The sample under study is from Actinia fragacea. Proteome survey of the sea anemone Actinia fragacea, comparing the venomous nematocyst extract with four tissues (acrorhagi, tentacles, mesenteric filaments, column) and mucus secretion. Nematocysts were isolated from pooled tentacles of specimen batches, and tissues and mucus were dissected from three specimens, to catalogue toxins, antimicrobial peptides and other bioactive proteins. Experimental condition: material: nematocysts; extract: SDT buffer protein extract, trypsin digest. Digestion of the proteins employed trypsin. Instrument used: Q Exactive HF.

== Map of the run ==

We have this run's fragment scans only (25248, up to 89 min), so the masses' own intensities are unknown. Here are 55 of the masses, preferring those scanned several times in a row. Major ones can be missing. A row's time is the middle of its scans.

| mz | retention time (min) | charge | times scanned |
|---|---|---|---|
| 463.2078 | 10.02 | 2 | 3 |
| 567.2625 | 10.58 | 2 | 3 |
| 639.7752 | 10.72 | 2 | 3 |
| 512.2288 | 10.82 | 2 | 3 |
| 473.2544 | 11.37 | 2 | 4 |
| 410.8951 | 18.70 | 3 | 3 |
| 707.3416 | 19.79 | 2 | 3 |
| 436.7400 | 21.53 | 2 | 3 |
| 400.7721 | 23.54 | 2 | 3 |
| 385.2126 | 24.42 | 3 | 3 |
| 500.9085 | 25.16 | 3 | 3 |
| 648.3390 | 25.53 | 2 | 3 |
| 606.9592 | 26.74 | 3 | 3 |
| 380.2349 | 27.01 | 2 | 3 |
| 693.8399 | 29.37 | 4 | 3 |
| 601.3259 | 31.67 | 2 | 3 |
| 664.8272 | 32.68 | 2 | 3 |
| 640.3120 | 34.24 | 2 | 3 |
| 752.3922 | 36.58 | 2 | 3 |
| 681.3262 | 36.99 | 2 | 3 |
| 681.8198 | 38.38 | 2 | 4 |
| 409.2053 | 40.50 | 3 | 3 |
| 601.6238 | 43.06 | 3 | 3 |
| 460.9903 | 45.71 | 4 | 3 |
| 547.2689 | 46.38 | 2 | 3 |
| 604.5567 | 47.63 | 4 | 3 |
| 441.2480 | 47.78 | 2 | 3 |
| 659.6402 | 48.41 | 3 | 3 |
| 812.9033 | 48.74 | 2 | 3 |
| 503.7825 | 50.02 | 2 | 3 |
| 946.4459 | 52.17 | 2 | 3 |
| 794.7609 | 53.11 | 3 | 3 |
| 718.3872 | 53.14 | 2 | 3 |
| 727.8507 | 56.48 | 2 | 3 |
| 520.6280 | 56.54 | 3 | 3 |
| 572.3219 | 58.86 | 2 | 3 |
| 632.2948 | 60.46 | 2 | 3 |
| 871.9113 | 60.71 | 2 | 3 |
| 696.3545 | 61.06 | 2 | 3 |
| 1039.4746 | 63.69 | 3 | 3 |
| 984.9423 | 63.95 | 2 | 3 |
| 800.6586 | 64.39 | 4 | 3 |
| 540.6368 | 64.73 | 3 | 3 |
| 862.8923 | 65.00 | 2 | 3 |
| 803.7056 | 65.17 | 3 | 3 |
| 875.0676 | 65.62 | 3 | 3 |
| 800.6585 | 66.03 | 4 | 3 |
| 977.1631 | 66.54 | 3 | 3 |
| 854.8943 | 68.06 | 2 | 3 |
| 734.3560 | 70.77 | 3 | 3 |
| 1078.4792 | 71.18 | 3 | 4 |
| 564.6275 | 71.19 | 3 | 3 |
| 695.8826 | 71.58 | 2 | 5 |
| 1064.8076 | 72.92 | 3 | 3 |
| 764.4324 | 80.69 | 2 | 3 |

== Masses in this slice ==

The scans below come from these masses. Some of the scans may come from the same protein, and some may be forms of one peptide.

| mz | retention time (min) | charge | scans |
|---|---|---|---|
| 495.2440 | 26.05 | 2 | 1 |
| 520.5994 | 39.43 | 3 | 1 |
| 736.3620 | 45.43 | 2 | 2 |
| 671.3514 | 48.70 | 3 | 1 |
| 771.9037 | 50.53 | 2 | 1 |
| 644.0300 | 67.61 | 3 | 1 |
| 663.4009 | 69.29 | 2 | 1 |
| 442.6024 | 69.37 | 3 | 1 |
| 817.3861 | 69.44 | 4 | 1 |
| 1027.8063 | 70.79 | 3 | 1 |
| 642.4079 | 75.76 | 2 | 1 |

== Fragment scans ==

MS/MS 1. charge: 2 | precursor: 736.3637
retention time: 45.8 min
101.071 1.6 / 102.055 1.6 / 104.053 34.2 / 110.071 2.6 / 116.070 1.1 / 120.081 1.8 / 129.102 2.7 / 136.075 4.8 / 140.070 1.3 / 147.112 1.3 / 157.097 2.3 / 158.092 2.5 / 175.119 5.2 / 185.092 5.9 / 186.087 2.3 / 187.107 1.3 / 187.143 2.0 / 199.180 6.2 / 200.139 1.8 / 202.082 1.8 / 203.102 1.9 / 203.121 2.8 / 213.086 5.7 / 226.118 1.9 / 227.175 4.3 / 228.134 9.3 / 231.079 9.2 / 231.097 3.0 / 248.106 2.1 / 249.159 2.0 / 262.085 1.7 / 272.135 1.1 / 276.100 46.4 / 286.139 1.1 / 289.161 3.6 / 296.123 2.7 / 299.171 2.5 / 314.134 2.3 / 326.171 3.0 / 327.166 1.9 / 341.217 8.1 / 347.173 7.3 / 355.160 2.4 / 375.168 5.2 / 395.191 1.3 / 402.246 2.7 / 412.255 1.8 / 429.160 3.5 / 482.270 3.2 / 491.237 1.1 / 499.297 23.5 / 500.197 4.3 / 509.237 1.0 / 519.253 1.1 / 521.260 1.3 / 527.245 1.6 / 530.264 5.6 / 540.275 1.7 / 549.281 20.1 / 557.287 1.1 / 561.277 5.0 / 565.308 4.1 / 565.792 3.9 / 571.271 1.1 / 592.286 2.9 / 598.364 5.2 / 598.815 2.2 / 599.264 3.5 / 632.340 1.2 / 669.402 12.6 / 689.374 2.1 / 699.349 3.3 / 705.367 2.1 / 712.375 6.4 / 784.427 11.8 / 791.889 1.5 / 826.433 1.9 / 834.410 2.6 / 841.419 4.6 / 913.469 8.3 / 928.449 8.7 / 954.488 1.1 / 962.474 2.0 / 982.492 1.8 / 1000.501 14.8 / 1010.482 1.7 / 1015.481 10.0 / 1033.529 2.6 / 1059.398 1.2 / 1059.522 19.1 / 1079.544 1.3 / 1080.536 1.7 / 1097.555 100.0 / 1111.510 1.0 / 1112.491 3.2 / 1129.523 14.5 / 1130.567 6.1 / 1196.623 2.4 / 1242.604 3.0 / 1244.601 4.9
Match: SGMVPSEDAVPNIR
Est. probability: 0.98
Identified fragments: 175.119 y1; 402.246 y3; 499.297 y4; 598.364 y5; 669.402 y6; 784.427 y7; 913.469 y8; 1000.501 y9; 1097.555 y10; 549.281 y10 2+; 1196.623 y11; 598.815 y11 2+; 276.100 b3; 375.168 b4; 158.092 y1-NH3; 482.270 y4-NH3; 982.492 y9-H2O; 1079.544 y10-H2O; 1080.536 y10-NH3; 540.275 y10-H2O 2+; 248.106 a3; 347.173 a4; 157.097 int(PS-CO); 185.092 int(PS); 200.139 int(NI-CO); 228.134 int(NI); 286.139 int(DAV); 296.123 int(PSE-H2O); 314.134 int(PSE); 429.160 int(PSED); 500.197 int(PSEDA); 599.264 int(PSEDAV); 102.055 imm. E; 104.053 imm. M

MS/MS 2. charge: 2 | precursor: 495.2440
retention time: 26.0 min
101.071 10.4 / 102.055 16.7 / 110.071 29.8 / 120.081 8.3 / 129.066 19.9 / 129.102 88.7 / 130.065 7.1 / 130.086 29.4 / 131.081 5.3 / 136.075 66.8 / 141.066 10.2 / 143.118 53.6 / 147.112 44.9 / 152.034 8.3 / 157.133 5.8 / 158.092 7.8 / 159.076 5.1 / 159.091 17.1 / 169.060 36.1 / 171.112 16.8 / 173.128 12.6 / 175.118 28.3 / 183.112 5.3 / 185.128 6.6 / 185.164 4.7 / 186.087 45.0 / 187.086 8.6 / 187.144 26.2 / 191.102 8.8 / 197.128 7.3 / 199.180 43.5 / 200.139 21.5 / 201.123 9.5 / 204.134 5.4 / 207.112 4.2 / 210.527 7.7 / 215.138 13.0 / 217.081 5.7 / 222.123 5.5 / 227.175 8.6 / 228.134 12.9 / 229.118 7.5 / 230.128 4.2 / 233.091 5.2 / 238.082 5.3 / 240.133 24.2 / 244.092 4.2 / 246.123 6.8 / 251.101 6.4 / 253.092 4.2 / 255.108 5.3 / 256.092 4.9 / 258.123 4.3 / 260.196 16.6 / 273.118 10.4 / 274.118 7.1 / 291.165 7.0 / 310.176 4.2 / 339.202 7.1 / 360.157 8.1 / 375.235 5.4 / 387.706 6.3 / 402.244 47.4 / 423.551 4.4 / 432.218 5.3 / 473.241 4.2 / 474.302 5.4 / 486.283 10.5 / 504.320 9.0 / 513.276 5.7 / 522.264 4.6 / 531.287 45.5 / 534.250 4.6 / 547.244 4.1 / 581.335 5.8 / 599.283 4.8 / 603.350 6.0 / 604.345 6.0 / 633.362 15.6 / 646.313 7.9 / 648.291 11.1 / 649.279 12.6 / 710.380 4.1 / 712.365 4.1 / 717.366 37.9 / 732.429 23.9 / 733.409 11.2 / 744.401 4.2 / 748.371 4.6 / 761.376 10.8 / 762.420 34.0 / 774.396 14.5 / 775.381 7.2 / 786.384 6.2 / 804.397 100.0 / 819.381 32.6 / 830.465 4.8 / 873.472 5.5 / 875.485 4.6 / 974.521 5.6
Match: GQSWEGGIR
Est. probability: 0.99
Identified fragments: 175.118 y1; 402.244 y4; 531.287 y5; 717.366 y6; 804.397 y7; 186.087 b2; 273.118 b3; 513.276 y5-H2O; 786.384 y7-H2O; 169.060 b2-NH3; 255.108 b3-H2O; 256.092 b3-NH3; 158.092 a2; 228.134 int(GGI); 244.092 int(EGG); 101.071 imm. Q; 102.055 imm. E; 159.091 imm. W

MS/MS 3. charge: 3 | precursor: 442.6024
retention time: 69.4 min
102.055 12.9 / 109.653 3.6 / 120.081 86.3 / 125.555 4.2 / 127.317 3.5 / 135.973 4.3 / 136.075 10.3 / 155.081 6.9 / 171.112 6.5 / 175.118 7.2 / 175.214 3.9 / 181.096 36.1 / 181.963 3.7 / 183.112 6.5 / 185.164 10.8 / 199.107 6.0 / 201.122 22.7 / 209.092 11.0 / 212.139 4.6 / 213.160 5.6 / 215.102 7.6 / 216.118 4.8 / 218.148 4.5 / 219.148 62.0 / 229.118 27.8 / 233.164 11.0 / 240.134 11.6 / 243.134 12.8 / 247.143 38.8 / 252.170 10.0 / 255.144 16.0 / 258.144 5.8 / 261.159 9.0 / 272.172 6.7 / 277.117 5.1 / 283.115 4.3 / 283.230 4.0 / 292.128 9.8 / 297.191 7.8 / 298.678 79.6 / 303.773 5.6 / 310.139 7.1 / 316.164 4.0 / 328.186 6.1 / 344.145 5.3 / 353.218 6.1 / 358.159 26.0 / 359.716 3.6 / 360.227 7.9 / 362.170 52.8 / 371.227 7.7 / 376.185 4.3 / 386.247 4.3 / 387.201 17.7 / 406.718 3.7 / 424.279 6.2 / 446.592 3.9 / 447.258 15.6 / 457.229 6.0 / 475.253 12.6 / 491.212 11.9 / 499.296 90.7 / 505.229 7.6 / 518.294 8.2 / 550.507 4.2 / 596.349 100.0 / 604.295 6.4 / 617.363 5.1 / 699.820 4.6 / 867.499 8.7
Match: VFLVSALPGGLPR
Est. probability: 0.99
Identified fragments: 175.118 y1; 272.172 y2; 499.296 y5; 596.349 y6; 298.678 y6 2+; 867.499 y9; 247.143 b2; 360.227 b3; 617.363 b6; 255.144 y2-NH3; 219.148 a2; 155.081 int(PG); 171.112 int(GL); 185.164 int(LV-CO); 213.160 int(LV); 233.164 int(FL-CO); 240.134 int(VSA-H2O); 258.144 int(VSA); 261.159 int(FL); 371.227 int(LVSA); 447.258 int(FLVS); 120.081 imm. F

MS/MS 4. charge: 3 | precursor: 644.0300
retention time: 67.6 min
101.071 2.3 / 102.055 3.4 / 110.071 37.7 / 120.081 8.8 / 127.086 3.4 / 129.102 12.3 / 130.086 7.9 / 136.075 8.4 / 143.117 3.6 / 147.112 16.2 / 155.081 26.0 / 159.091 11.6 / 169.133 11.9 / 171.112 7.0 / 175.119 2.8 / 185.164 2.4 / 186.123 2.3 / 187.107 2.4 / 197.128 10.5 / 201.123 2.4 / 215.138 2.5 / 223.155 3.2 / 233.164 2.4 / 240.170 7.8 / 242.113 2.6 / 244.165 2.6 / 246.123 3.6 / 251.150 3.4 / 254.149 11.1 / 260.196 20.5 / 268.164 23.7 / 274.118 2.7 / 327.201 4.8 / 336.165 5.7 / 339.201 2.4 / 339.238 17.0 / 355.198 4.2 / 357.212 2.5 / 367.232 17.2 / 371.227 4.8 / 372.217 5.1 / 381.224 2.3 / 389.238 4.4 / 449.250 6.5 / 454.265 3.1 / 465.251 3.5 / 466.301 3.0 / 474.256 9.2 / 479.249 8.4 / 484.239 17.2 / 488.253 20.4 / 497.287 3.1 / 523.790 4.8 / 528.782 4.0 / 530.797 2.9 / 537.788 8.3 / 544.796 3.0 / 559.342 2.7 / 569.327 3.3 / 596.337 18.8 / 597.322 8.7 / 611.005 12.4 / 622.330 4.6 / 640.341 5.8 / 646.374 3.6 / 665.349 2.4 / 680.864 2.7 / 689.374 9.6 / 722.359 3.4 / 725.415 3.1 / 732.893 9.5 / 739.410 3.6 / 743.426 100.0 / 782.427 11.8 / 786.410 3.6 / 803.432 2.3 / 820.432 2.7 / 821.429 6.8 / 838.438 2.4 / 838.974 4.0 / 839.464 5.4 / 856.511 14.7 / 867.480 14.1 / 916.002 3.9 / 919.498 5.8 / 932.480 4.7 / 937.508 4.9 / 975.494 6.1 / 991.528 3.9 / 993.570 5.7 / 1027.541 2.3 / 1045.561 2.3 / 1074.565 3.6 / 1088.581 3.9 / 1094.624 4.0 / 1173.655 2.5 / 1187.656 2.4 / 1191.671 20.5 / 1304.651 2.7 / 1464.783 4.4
Match: VPGIVSWPTHIPSGIEIK
Est. probability: 0.99
Identified fragments: 147.112 y1; 260.196 y2; 389.238 y3; 559.342 y5; 646.374 y6; 743.426 y7; 372.217 y7 2+; 856.511 y8; 993.570 y9; 497.287 y9 2+; 1094.624 y10; 1191.671 y11; 596.337 y11 2+; 689.374 y12 2+; 1464.783 y13; 732.893 y13 2+; 782.427 y14 2+; 838.974 y15 2+; 867.480 y16 2+; 916.002 y17 2+; 611.005 y17 3+; 197.128 b2; 254.149 b3; 367.232 b4; 466.301 b5; 739.410 b7; 937.508 b9; 1074.565 b10; 537.788 b10 2+; 1187.656 b11; 129.102 y1-H2O; 130.086 y1-NH3; 371.227 y3-H2O; 725.415 y7-H2O; 1173.655 y11-H2O; 680.864 y12-NH3 2+; 919.498 b9-H2O; 528.782 b10-H2O 2+; 169.133 a2; 339.238 a4; 127.086 int(PG-CO); 143.117 int(GI-CO); 155.081 int(PG); 171.112 int(GI); 187.107 int(VS); 223.155 int(HI-CO); 242.113 int(PSG); 246.123 int(SW-CO); 251.150 int(HI); 268.164 int(PGI); 274.118 int(SW); 336.165 int(PTH); 355.198 int(IPSG); 357.212 int(GIVS); 449.250 int(PTHI); 454.265 int(PGIVS); 484.239 int(PSGIE); 597.322 int(PSGIEI); 640.341 int(PGIVSW); 102.055 imm. E; 110.071 imm. H; 159.091 imm. W

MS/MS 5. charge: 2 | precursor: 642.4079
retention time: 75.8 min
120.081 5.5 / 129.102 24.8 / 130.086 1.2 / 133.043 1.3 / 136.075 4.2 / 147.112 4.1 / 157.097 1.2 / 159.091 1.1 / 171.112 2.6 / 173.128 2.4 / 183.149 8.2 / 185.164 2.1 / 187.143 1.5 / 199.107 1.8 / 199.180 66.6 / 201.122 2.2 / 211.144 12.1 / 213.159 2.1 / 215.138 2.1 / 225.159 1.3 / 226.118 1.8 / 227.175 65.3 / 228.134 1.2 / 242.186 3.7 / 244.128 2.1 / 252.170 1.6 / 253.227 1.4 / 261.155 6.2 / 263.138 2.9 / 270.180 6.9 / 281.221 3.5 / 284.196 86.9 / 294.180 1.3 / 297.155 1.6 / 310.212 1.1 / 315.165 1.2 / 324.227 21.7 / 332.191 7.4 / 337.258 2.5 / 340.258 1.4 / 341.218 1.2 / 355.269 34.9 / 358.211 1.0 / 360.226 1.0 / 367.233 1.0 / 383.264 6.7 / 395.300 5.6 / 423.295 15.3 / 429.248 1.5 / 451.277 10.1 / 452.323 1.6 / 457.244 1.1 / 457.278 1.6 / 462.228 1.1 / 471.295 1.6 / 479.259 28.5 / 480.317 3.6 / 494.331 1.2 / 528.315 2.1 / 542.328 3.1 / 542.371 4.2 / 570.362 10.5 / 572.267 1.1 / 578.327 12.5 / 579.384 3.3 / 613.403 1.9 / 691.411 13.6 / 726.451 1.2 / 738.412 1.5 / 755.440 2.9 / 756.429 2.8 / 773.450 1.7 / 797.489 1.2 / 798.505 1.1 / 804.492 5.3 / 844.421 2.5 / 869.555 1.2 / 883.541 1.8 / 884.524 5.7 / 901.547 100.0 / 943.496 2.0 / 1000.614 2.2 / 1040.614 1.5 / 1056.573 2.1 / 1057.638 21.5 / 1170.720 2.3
Match: LLGVPLLVFANK
Est. probability: 0.99
Identified fragments: 147.112 y1; 261.155 y2; 332.191 y3; 479.259 y4; 578.327 y5; 691.411 y6; 804.492 y7; 901.547 y8; 451.277 y8 2+; 1000.614 y9; 1057.638 y10; 1170.720 y11; 227.175 b2; 284.196 b3; 383.264 b4; 480.317 b5; 129.102 y1-H2O; 130.086 y1-NH3; 244.128 y2-NH3; 315.165 y3-NH3; 462.228 y4-NH3; 884.524 y8-NH3; 1040.614 y10-NH3; 199.180 a2; 355.269 a4; 452.323 a5; 157.097 int(GV); 171.112 int(LG); 183.149 int(PL-CO); 185.164 int(LV-CO); 211.144 int(PL); 213.159 int(LV); 270.180 int(LGV); 310.212 int(VPL); 324.227 int(PLL); 360.226 int(LVF); 367.233 int(LGVP); 423.295 int(VPLL); 570.362 int(PLLVF); 120.081 imm. F

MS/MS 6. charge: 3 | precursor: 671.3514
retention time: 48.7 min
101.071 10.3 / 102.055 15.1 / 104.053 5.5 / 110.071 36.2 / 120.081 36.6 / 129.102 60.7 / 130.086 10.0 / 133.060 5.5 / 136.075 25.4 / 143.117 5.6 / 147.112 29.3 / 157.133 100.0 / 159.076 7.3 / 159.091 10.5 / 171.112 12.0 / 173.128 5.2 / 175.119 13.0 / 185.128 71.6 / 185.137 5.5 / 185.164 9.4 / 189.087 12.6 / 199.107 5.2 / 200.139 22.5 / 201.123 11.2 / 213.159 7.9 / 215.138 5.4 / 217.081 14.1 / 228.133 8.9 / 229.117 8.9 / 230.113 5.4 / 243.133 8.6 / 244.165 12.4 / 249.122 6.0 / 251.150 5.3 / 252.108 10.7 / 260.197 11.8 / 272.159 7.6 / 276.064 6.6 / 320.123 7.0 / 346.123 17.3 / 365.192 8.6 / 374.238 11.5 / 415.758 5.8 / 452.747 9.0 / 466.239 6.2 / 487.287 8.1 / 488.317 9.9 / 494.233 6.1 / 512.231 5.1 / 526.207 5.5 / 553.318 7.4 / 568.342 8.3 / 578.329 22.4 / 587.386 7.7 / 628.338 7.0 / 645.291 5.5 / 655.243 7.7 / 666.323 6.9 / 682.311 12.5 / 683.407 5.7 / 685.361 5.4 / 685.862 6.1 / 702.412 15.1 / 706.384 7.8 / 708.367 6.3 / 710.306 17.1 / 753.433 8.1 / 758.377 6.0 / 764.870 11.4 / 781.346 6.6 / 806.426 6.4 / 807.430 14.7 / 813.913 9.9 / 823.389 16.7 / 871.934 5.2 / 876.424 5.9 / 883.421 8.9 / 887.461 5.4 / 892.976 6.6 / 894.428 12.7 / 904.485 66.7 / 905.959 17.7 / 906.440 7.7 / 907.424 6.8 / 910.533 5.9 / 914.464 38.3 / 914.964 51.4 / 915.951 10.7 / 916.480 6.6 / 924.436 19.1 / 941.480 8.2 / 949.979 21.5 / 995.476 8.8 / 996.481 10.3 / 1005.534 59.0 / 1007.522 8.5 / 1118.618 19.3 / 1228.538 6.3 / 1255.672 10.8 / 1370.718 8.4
Match: LASEEINHITPTQGFNIK
Est. probability: 0.99
Identified fragments: 147.112 y1; 260.197 y2; 374.238 y3; 578.329 y5; 706.384 y6; 807.430 y7; 904.485 y8; 452.747 y8 2+; 1005.534 y9; 1118.618 y10; 1255.672 y11; 628.338 y11 2+; 685.361 y12 2+; 806.426 y14 2+; 914.464 y16 2+; 949.979 y17 2+; 185.128 b2; 272.159 b3; 894.428 b8; 1007.522 b9; 129.102 y1-H2O; 130.086 y1-NH3; 887.461 y8-NH3; 905.959 y16-NH3 2+; 512.231 b5-H2O; 876.424 b8-H2O; 157.133 a2; 244.165 a3; 159.076 int(AS); 171.112 int(TP-CO); 189.087 int(SE-CO); 199.107 int(TP); 200.139 int(IN-CO); 215.138 int(IT); 217.081 int(SE); 228.133 int(IN); 230.113 int(TQ); 243.133 int(EI); 251.150 int(HI); 252.108 int(NH); 346.123 int(SEE); 365.192 int(INH); 466.239 int(NHIT); 494.233 int(EINH); 101.071 imm. Q; 102.055 imm. E; 110.071 imm. H; 120.081 imm. F; 685.862 y12 2+ isotope; 914.964 y16 2+ isotope

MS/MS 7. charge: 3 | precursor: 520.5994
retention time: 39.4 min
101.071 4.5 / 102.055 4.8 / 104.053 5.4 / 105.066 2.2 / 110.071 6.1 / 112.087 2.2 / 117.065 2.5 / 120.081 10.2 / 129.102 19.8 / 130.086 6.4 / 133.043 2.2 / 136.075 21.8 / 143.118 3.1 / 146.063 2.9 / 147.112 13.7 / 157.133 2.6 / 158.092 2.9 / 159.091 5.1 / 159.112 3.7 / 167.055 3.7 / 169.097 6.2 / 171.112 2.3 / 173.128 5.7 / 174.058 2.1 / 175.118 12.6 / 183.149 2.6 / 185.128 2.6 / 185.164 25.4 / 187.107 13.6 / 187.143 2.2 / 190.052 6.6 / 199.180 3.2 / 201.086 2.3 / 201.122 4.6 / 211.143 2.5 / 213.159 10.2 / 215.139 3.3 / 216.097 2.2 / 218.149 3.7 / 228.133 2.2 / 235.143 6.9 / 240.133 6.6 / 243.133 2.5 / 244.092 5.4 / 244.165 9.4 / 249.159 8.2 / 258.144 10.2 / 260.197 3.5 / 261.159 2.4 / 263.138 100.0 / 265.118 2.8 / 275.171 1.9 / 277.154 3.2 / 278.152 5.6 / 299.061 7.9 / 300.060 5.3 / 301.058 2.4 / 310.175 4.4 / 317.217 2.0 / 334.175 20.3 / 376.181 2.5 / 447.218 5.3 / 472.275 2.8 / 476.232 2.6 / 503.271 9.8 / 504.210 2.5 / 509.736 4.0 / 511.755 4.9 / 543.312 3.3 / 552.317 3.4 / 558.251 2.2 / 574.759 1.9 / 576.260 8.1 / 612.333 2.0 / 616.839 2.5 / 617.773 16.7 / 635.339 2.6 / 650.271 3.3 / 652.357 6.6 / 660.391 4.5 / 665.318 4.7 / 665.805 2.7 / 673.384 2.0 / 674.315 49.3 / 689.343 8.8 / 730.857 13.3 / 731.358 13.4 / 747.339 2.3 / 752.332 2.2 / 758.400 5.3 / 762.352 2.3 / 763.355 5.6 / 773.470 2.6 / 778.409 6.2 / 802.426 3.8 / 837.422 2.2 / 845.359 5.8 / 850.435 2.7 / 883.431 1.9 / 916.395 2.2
Match: VILSERDEDAWAR
Est. probability: 0.99
Identified fragments: 175.118 y1; 503.271 y4; 747.339 y6; 509.736 y8 2+; 617.773 y10 2+; 674.315 y11 2+; 730.857 y12 2+; 213.159 b2; 158.092 y1-NH3; 665.805 y11-NH3 2+; 185.164 a2; 102.055 imm. E; 112.087 imm. R-NH3; 159.091 imm. W; 731.358 y12 2+ isotope
Looks chimeric with: GSLAESDKITLEVAK, 3+, precursor 520.96. Ions: 147.112 y1; 218.149 y2; 258.144 b3; 317.217 y3; 660.391 y6; 773.470 y7

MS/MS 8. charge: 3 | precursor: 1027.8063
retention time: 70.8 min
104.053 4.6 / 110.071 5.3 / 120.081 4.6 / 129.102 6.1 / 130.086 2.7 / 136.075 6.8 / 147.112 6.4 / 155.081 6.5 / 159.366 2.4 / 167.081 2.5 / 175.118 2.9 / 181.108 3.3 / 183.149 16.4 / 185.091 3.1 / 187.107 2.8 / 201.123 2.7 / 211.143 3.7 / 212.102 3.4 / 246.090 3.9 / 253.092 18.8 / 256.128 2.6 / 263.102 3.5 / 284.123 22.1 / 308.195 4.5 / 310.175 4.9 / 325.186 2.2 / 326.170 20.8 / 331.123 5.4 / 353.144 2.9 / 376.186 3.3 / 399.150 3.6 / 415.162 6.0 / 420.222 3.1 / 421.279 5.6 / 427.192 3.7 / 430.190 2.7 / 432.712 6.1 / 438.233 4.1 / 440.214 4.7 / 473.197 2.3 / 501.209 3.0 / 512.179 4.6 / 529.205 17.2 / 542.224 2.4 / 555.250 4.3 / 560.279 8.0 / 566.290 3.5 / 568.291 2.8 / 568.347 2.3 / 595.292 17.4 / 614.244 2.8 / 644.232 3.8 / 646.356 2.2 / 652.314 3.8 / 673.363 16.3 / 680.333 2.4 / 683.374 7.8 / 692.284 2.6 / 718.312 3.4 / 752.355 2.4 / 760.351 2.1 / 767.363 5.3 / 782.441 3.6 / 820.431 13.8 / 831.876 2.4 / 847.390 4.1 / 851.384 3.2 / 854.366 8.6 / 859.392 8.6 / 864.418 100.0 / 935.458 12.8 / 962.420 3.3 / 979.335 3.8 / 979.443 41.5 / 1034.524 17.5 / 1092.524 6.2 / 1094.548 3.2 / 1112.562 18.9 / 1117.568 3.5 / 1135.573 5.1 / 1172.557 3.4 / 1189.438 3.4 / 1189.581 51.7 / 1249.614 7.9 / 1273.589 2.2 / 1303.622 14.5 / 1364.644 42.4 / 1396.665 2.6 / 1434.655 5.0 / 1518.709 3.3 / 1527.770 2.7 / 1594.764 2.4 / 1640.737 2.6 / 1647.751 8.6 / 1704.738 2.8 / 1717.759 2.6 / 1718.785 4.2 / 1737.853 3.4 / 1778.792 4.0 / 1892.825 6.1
Match: HDPPLLFDVTNDPGEMNPIDPSNQQYK
Est. probability: 0.90
Identified fragments: 147.112 y1; 310.175 y2; 438.233 y3; 566.290 y4; 680.333 y5; 767.363 y6; 864.418 y7; 432.712 y7 2+; 979.443 y8; 1092.524 y9; 1189.581 y10; 595.292 y10 2+; 1303.622 y11; 652.314 y11 2+; 1434.655 y12; 859.392 y15 2+; 253.092 b2; 560.279 b5; 673.363 b6; 820.431 b7; 935.458 b8; 1034.524 b9; 1135.573 b10; 568.291 b10 2+; 1249.614 b11; 1364.644 b12; 1518.709 b14; 1647.751 b15; 1778.792 b16; 1892.825 b17; 129.102 y1-H2O; 130.086 y1-NH3; 420.222 y3-H2O; 847.390 y7-NH3; 962.420 y8-NH3; 1172.557 y10-NH3; 1117.568 b10-H2O; 155.081 int(PG); 167.081 int(PS-H2O); 183.149 int(PL-CO); 185.091 int(PS); 201.123 int(VT); 211.143 int(PL); 212.102 int(NP); 246.090 int(MN); 263.102 int(FD); 284.123 int(PGE); 308.195 int(PPL); 325.186 int(NPI); 326.170 int(PID); 331.123 int(TND); 376.186 int(LFD); 399.150 int(DPGE); 415.162 int(PGEM); 421.279 int(PPLL); 427.192 int(PSNQ); 430.190 int(DVTN); 440.214 int(NPID); 529.205 int(PGEMN); 555.250 int(PSNQQ); 568.347 int(PPLLF); 683.374 int(PPLLFD); 718.312 int(PSNQQY); 104.053 imm. M; 110.071 imm. H; 120.081 imm. F; 136.075 imm. Y

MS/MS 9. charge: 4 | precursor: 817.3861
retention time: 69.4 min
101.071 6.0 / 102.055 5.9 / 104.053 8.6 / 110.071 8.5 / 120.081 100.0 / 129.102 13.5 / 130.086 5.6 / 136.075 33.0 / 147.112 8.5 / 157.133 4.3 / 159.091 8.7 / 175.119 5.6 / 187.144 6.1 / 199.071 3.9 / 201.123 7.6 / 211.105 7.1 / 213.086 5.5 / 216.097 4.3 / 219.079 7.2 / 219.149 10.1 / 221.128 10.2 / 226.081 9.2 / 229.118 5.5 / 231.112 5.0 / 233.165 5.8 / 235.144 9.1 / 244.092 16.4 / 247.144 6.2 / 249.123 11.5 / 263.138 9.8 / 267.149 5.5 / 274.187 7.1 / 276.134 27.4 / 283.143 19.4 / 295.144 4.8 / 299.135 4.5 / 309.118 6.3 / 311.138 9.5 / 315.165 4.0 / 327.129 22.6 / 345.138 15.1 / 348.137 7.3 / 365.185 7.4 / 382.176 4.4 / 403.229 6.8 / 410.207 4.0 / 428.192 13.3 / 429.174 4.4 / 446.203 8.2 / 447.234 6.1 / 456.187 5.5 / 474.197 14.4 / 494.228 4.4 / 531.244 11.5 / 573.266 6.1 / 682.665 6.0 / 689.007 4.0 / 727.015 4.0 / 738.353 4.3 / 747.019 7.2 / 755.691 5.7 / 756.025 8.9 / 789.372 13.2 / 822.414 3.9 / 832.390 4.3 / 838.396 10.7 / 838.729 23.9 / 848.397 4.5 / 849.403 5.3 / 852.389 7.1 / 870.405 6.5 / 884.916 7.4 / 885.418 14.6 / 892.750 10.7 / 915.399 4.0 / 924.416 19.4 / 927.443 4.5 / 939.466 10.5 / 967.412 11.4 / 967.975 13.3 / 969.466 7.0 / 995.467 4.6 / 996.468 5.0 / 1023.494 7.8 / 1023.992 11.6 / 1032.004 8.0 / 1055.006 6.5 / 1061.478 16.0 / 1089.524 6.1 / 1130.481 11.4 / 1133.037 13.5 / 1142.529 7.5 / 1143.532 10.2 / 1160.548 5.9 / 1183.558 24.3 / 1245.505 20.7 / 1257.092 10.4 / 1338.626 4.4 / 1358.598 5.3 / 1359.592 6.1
Match: ENTFVYFTSDQGPHLEQIVHGEYQGGWK
Est. probability: 0.99
Identified fragments: 147.112 y1; 447.234 y4; 738.353 y6; 924.416 y8; 1061.478 y9; 531.244 y9 2+; 1160.548 y10; 822.414 y14 2+; 939.466 y16 2+; 967.975 y17 2+; 1032.004 y18 2+; 1089.524 y19 2+; 1133.037 y20 2+; 755.691 y20 3+; 1183.558 y21 2+; 789.372 y21 3+; 1257.092 y22 2+; 838.396 y22 3+; 1338.626 y23 2+; 892.750 y23 3+; 244.092 b2; 345.138 b3; 129.102 y1-H2O; 130.086 y1-NH3; 1142.529 y10-H2O; 1143.532 y10-NH3; 1023.494 y18-NH3 2+; 226.081 b2-H2O; 327.129 b3-H2O; 474.197 b4-H2O; 573.266 b5-H2O; 102.055 a1; 216.097 a2; 219.149 int(FV-CO); 221.128 int(TF-CO); 231.112 int(TF-H2O); 235.144 int(VY-CO); 247.144 int(FV); 249.123 int(TF); 263.138 int(VY); 283.143 int(YF-CO); 311.138 int(YF); 410.207 int(FVY); 101.071 imm. Q; 110.071 imm. H; 120.081 imm. F; 136.075 imm. Y; 159.091 imm. W; 756.025 y20 3+ isotope; 838.729 y22 3+ isotope; 1023.992 y18-NH3 2+ isotope

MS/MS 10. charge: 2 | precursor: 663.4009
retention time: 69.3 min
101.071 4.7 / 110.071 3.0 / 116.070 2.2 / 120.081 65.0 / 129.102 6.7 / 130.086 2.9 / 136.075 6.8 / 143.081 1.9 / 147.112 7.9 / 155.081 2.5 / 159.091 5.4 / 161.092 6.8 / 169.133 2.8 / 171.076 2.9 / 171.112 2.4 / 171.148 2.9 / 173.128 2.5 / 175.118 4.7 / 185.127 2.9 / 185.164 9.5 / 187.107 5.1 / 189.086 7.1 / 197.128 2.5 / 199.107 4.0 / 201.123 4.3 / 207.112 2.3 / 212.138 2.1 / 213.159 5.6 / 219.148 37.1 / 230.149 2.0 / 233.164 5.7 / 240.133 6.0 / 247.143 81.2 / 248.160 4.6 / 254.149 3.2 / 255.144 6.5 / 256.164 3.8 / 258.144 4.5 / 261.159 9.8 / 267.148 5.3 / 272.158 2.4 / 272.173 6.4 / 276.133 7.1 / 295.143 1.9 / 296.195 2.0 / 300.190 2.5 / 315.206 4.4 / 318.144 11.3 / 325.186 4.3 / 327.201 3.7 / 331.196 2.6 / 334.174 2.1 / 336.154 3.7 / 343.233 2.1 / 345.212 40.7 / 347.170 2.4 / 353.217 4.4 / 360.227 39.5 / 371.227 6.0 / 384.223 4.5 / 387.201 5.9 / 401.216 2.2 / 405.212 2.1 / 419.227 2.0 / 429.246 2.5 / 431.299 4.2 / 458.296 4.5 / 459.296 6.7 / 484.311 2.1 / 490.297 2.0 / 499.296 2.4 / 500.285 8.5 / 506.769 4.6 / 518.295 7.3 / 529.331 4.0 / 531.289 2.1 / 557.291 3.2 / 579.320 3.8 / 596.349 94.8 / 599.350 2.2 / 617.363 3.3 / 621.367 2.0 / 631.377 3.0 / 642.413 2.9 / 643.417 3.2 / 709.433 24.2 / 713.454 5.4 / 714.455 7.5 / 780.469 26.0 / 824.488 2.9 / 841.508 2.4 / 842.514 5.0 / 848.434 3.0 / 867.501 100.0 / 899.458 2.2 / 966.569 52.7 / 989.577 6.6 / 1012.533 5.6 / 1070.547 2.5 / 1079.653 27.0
The same neutral mass as scan 3, in a different charge state and at about the same time. Recurring here: that scan's b2, b3, b6, y1, y2, y5, y6 and y9.
Match: VFLVSALPGGLPR
Est. probability: 0.99
Identified fragments: 175.118 y1; 272.173 y2; 499.296 y5; 596.349 y6; 709.433 y7; 780.469 y8; 867.501 y9; 966.569 y10; 1079.653 y11; 247.143 b2; 360.227 b3; 459.296 b4; 617.363 b6; 255.144 y2-NH3; 579.320 y6-NH3; 599.350 b6-H2O; 219.148 a2; 431.299 a4; 155.081 int(PG); 171.112 int(GL); 185.127 int(AL); 185.164 int(LV-CO); 187.107 int(VS); 213.159 int(LV); 233.164 int(FL-CO); 240.133 int(VSA-H2O); 254.149 int(SAL-H2O); 258.144 int(VSA); 261.159 int(FL); 272.158 int(SAL); 300.190 int(LVS); 325.186 int(LPGG); 371.227 int(LVSA); 120.081 imm. F
Looks chimeric with: TSFFQALAIPTK, 2+, precursor 662.37. Ions: 147.112 y1; 189.086 b2; 248.160 y2; 336.154 b3; 345.212 y3; 458.296 y4; 529.331 y5; 642.413 y6; 713.454 y7; 841.508 y8

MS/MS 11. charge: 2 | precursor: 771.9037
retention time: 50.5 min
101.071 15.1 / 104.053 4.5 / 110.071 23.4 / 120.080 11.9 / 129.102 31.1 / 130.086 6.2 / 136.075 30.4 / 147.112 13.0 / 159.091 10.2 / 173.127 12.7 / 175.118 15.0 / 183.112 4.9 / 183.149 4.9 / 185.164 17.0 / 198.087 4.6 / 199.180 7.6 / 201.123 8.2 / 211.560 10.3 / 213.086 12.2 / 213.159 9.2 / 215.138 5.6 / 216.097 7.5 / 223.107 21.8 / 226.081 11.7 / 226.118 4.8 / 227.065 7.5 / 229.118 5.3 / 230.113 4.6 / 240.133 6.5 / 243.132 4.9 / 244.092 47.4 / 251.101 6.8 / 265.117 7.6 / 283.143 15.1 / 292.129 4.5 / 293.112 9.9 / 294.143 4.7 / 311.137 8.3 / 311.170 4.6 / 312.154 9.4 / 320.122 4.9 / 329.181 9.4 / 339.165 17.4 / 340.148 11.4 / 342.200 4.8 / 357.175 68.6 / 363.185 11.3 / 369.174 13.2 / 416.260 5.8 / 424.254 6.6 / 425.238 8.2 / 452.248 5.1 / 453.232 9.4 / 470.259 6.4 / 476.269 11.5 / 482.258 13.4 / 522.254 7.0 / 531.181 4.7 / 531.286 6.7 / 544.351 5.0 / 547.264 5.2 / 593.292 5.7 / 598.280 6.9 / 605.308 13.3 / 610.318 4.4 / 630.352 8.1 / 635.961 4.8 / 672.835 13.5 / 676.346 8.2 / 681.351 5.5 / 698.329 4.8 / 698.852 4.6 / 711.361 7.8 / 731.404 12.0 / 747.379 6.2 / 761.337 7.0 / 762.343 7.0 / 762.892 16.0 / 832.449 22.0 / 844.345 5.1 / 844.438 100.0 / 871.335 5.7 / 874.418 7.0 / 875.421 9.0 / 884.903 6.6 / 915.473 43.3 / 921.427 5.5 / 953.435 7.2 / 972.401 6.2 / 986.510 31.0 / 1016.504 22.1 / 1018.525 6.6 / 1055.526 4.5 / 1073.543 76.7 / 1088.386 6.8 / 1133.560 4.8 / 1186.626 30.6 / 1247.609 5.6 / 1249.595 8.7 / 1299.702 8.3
Match: QDLLSAAPAAEISEK
Est. probability: 0.99
Identified fragments: 147.112 y1; 363.185 y3; 476.269 y4; 605.308 y5; 676.346 y6; 747.379 y7; 844.438 y8; 915.473 y9; 986.510 y10; 1073.543 y11; 1186.626 y12; 1299.702 y13; 244.092 b2; 357.175 b3; 470.259 b4; 129.102 y1-H2O; 130.086 y1-NH3; 1055.526 y11-H2O; 226.081 b2-H2O; 227.065 b2-NH3; 339.165 b3-H2O; 340.148 b3-NH3; 452.248 b4-H2O; 453.232 b4-NH3; 610.318 b6-H2O; 681.351 b7-H2O; 101.071 a1; 216.097 a2; 329.181 a3; 762.892 p-H2O 2+; 173.127 int(LS-CO); 183.112 int(LS-H2O); 201.123 int(LS); 215.138 int(EI-CO); 229.118 int(DL); 230.113 int(SAA); 240.133 int(AAP); 243.132 int(EI); 311.170 int(AAPA); 342.200 int(DLL); 369.174 int(PAAE); 482.258 int(PAAEI)

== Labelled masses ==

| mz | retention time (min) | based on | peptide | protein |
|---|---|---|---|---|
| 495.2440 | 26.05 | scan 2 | GQSWEGGIR | Uncharacterized protein LOC116287108 (A0A6P8HA61) |
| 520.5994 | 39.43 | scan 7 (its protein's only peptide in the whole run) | VILSERDEDAWAR | Uncharacterized protein LOC116296337 (A0A6P8HXV2) (rests on one peptide) |
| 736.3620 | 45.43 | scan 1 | SGMVPSEDAVPNIR | Uncharacterized protein LOC116287108 (A0A6P8HA61) |
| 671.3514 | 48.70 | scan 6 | LASEEINHITPTQGFNIK | ADP-ribosylation factor-like protein 3 (A0A6P8HPQ4) |
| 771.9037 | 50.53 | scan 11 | QDLLSAAPAAEISEK | ADP-ribosylation factor-like protein 3 (A0A6P8HPQ4) |
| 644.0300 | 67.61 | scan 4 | VPGIVSWPTHIPSGIEIK | Uncharacterized protein LOC116287108 (A0A6P8HA61) |
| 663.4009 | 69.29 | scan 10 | VFLVSALPGGLPR | Uncharacterized protein LOC116287108 (A0A6P8HA61) |
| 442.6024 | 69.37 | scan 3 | VFLVSALPGGLPR | Uncharacterized protein LOC116287108 (A0A6P8HA61) |
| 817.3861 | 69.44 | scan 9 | ENTFVYFTSDQGPHLEQIVHGEYQGGWK | Uncharacterized protein LOC116287108 (A0A6P8HA61) |
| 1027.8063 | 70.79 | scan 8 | HDPPLLFDVTNDPGEMNPIDPSNQQYK | Uncharacterized protein LOC116287108 (A0A6P8HA61) |
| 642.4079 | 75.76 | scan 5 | LLGVPLLVFANK | ADP-ribosylation factor-like protein 3 (A0A6P8HPQ4) |

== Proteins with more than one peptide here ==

- Scans 1, 2, 3, 4, 8, 9 and 10: 6 peptides of Uncharacterized protein LOC116287108 (LOC116287108, A0A6P8HA61, Actinia tenebrosa). These scans cover residues 430-443, 780-792, 1009-1036, 1044-1070 and 1171-1197 of its 1256 residues.
- Scans 5, 6 and 11: 3 peptides of ADP-ribosylation factor-like protein 3 (LOC116293737, A0A6P8HPQ4, Actinia tenebrosa). These scans cover residues 37-54 and 117-143 of its 181 residues.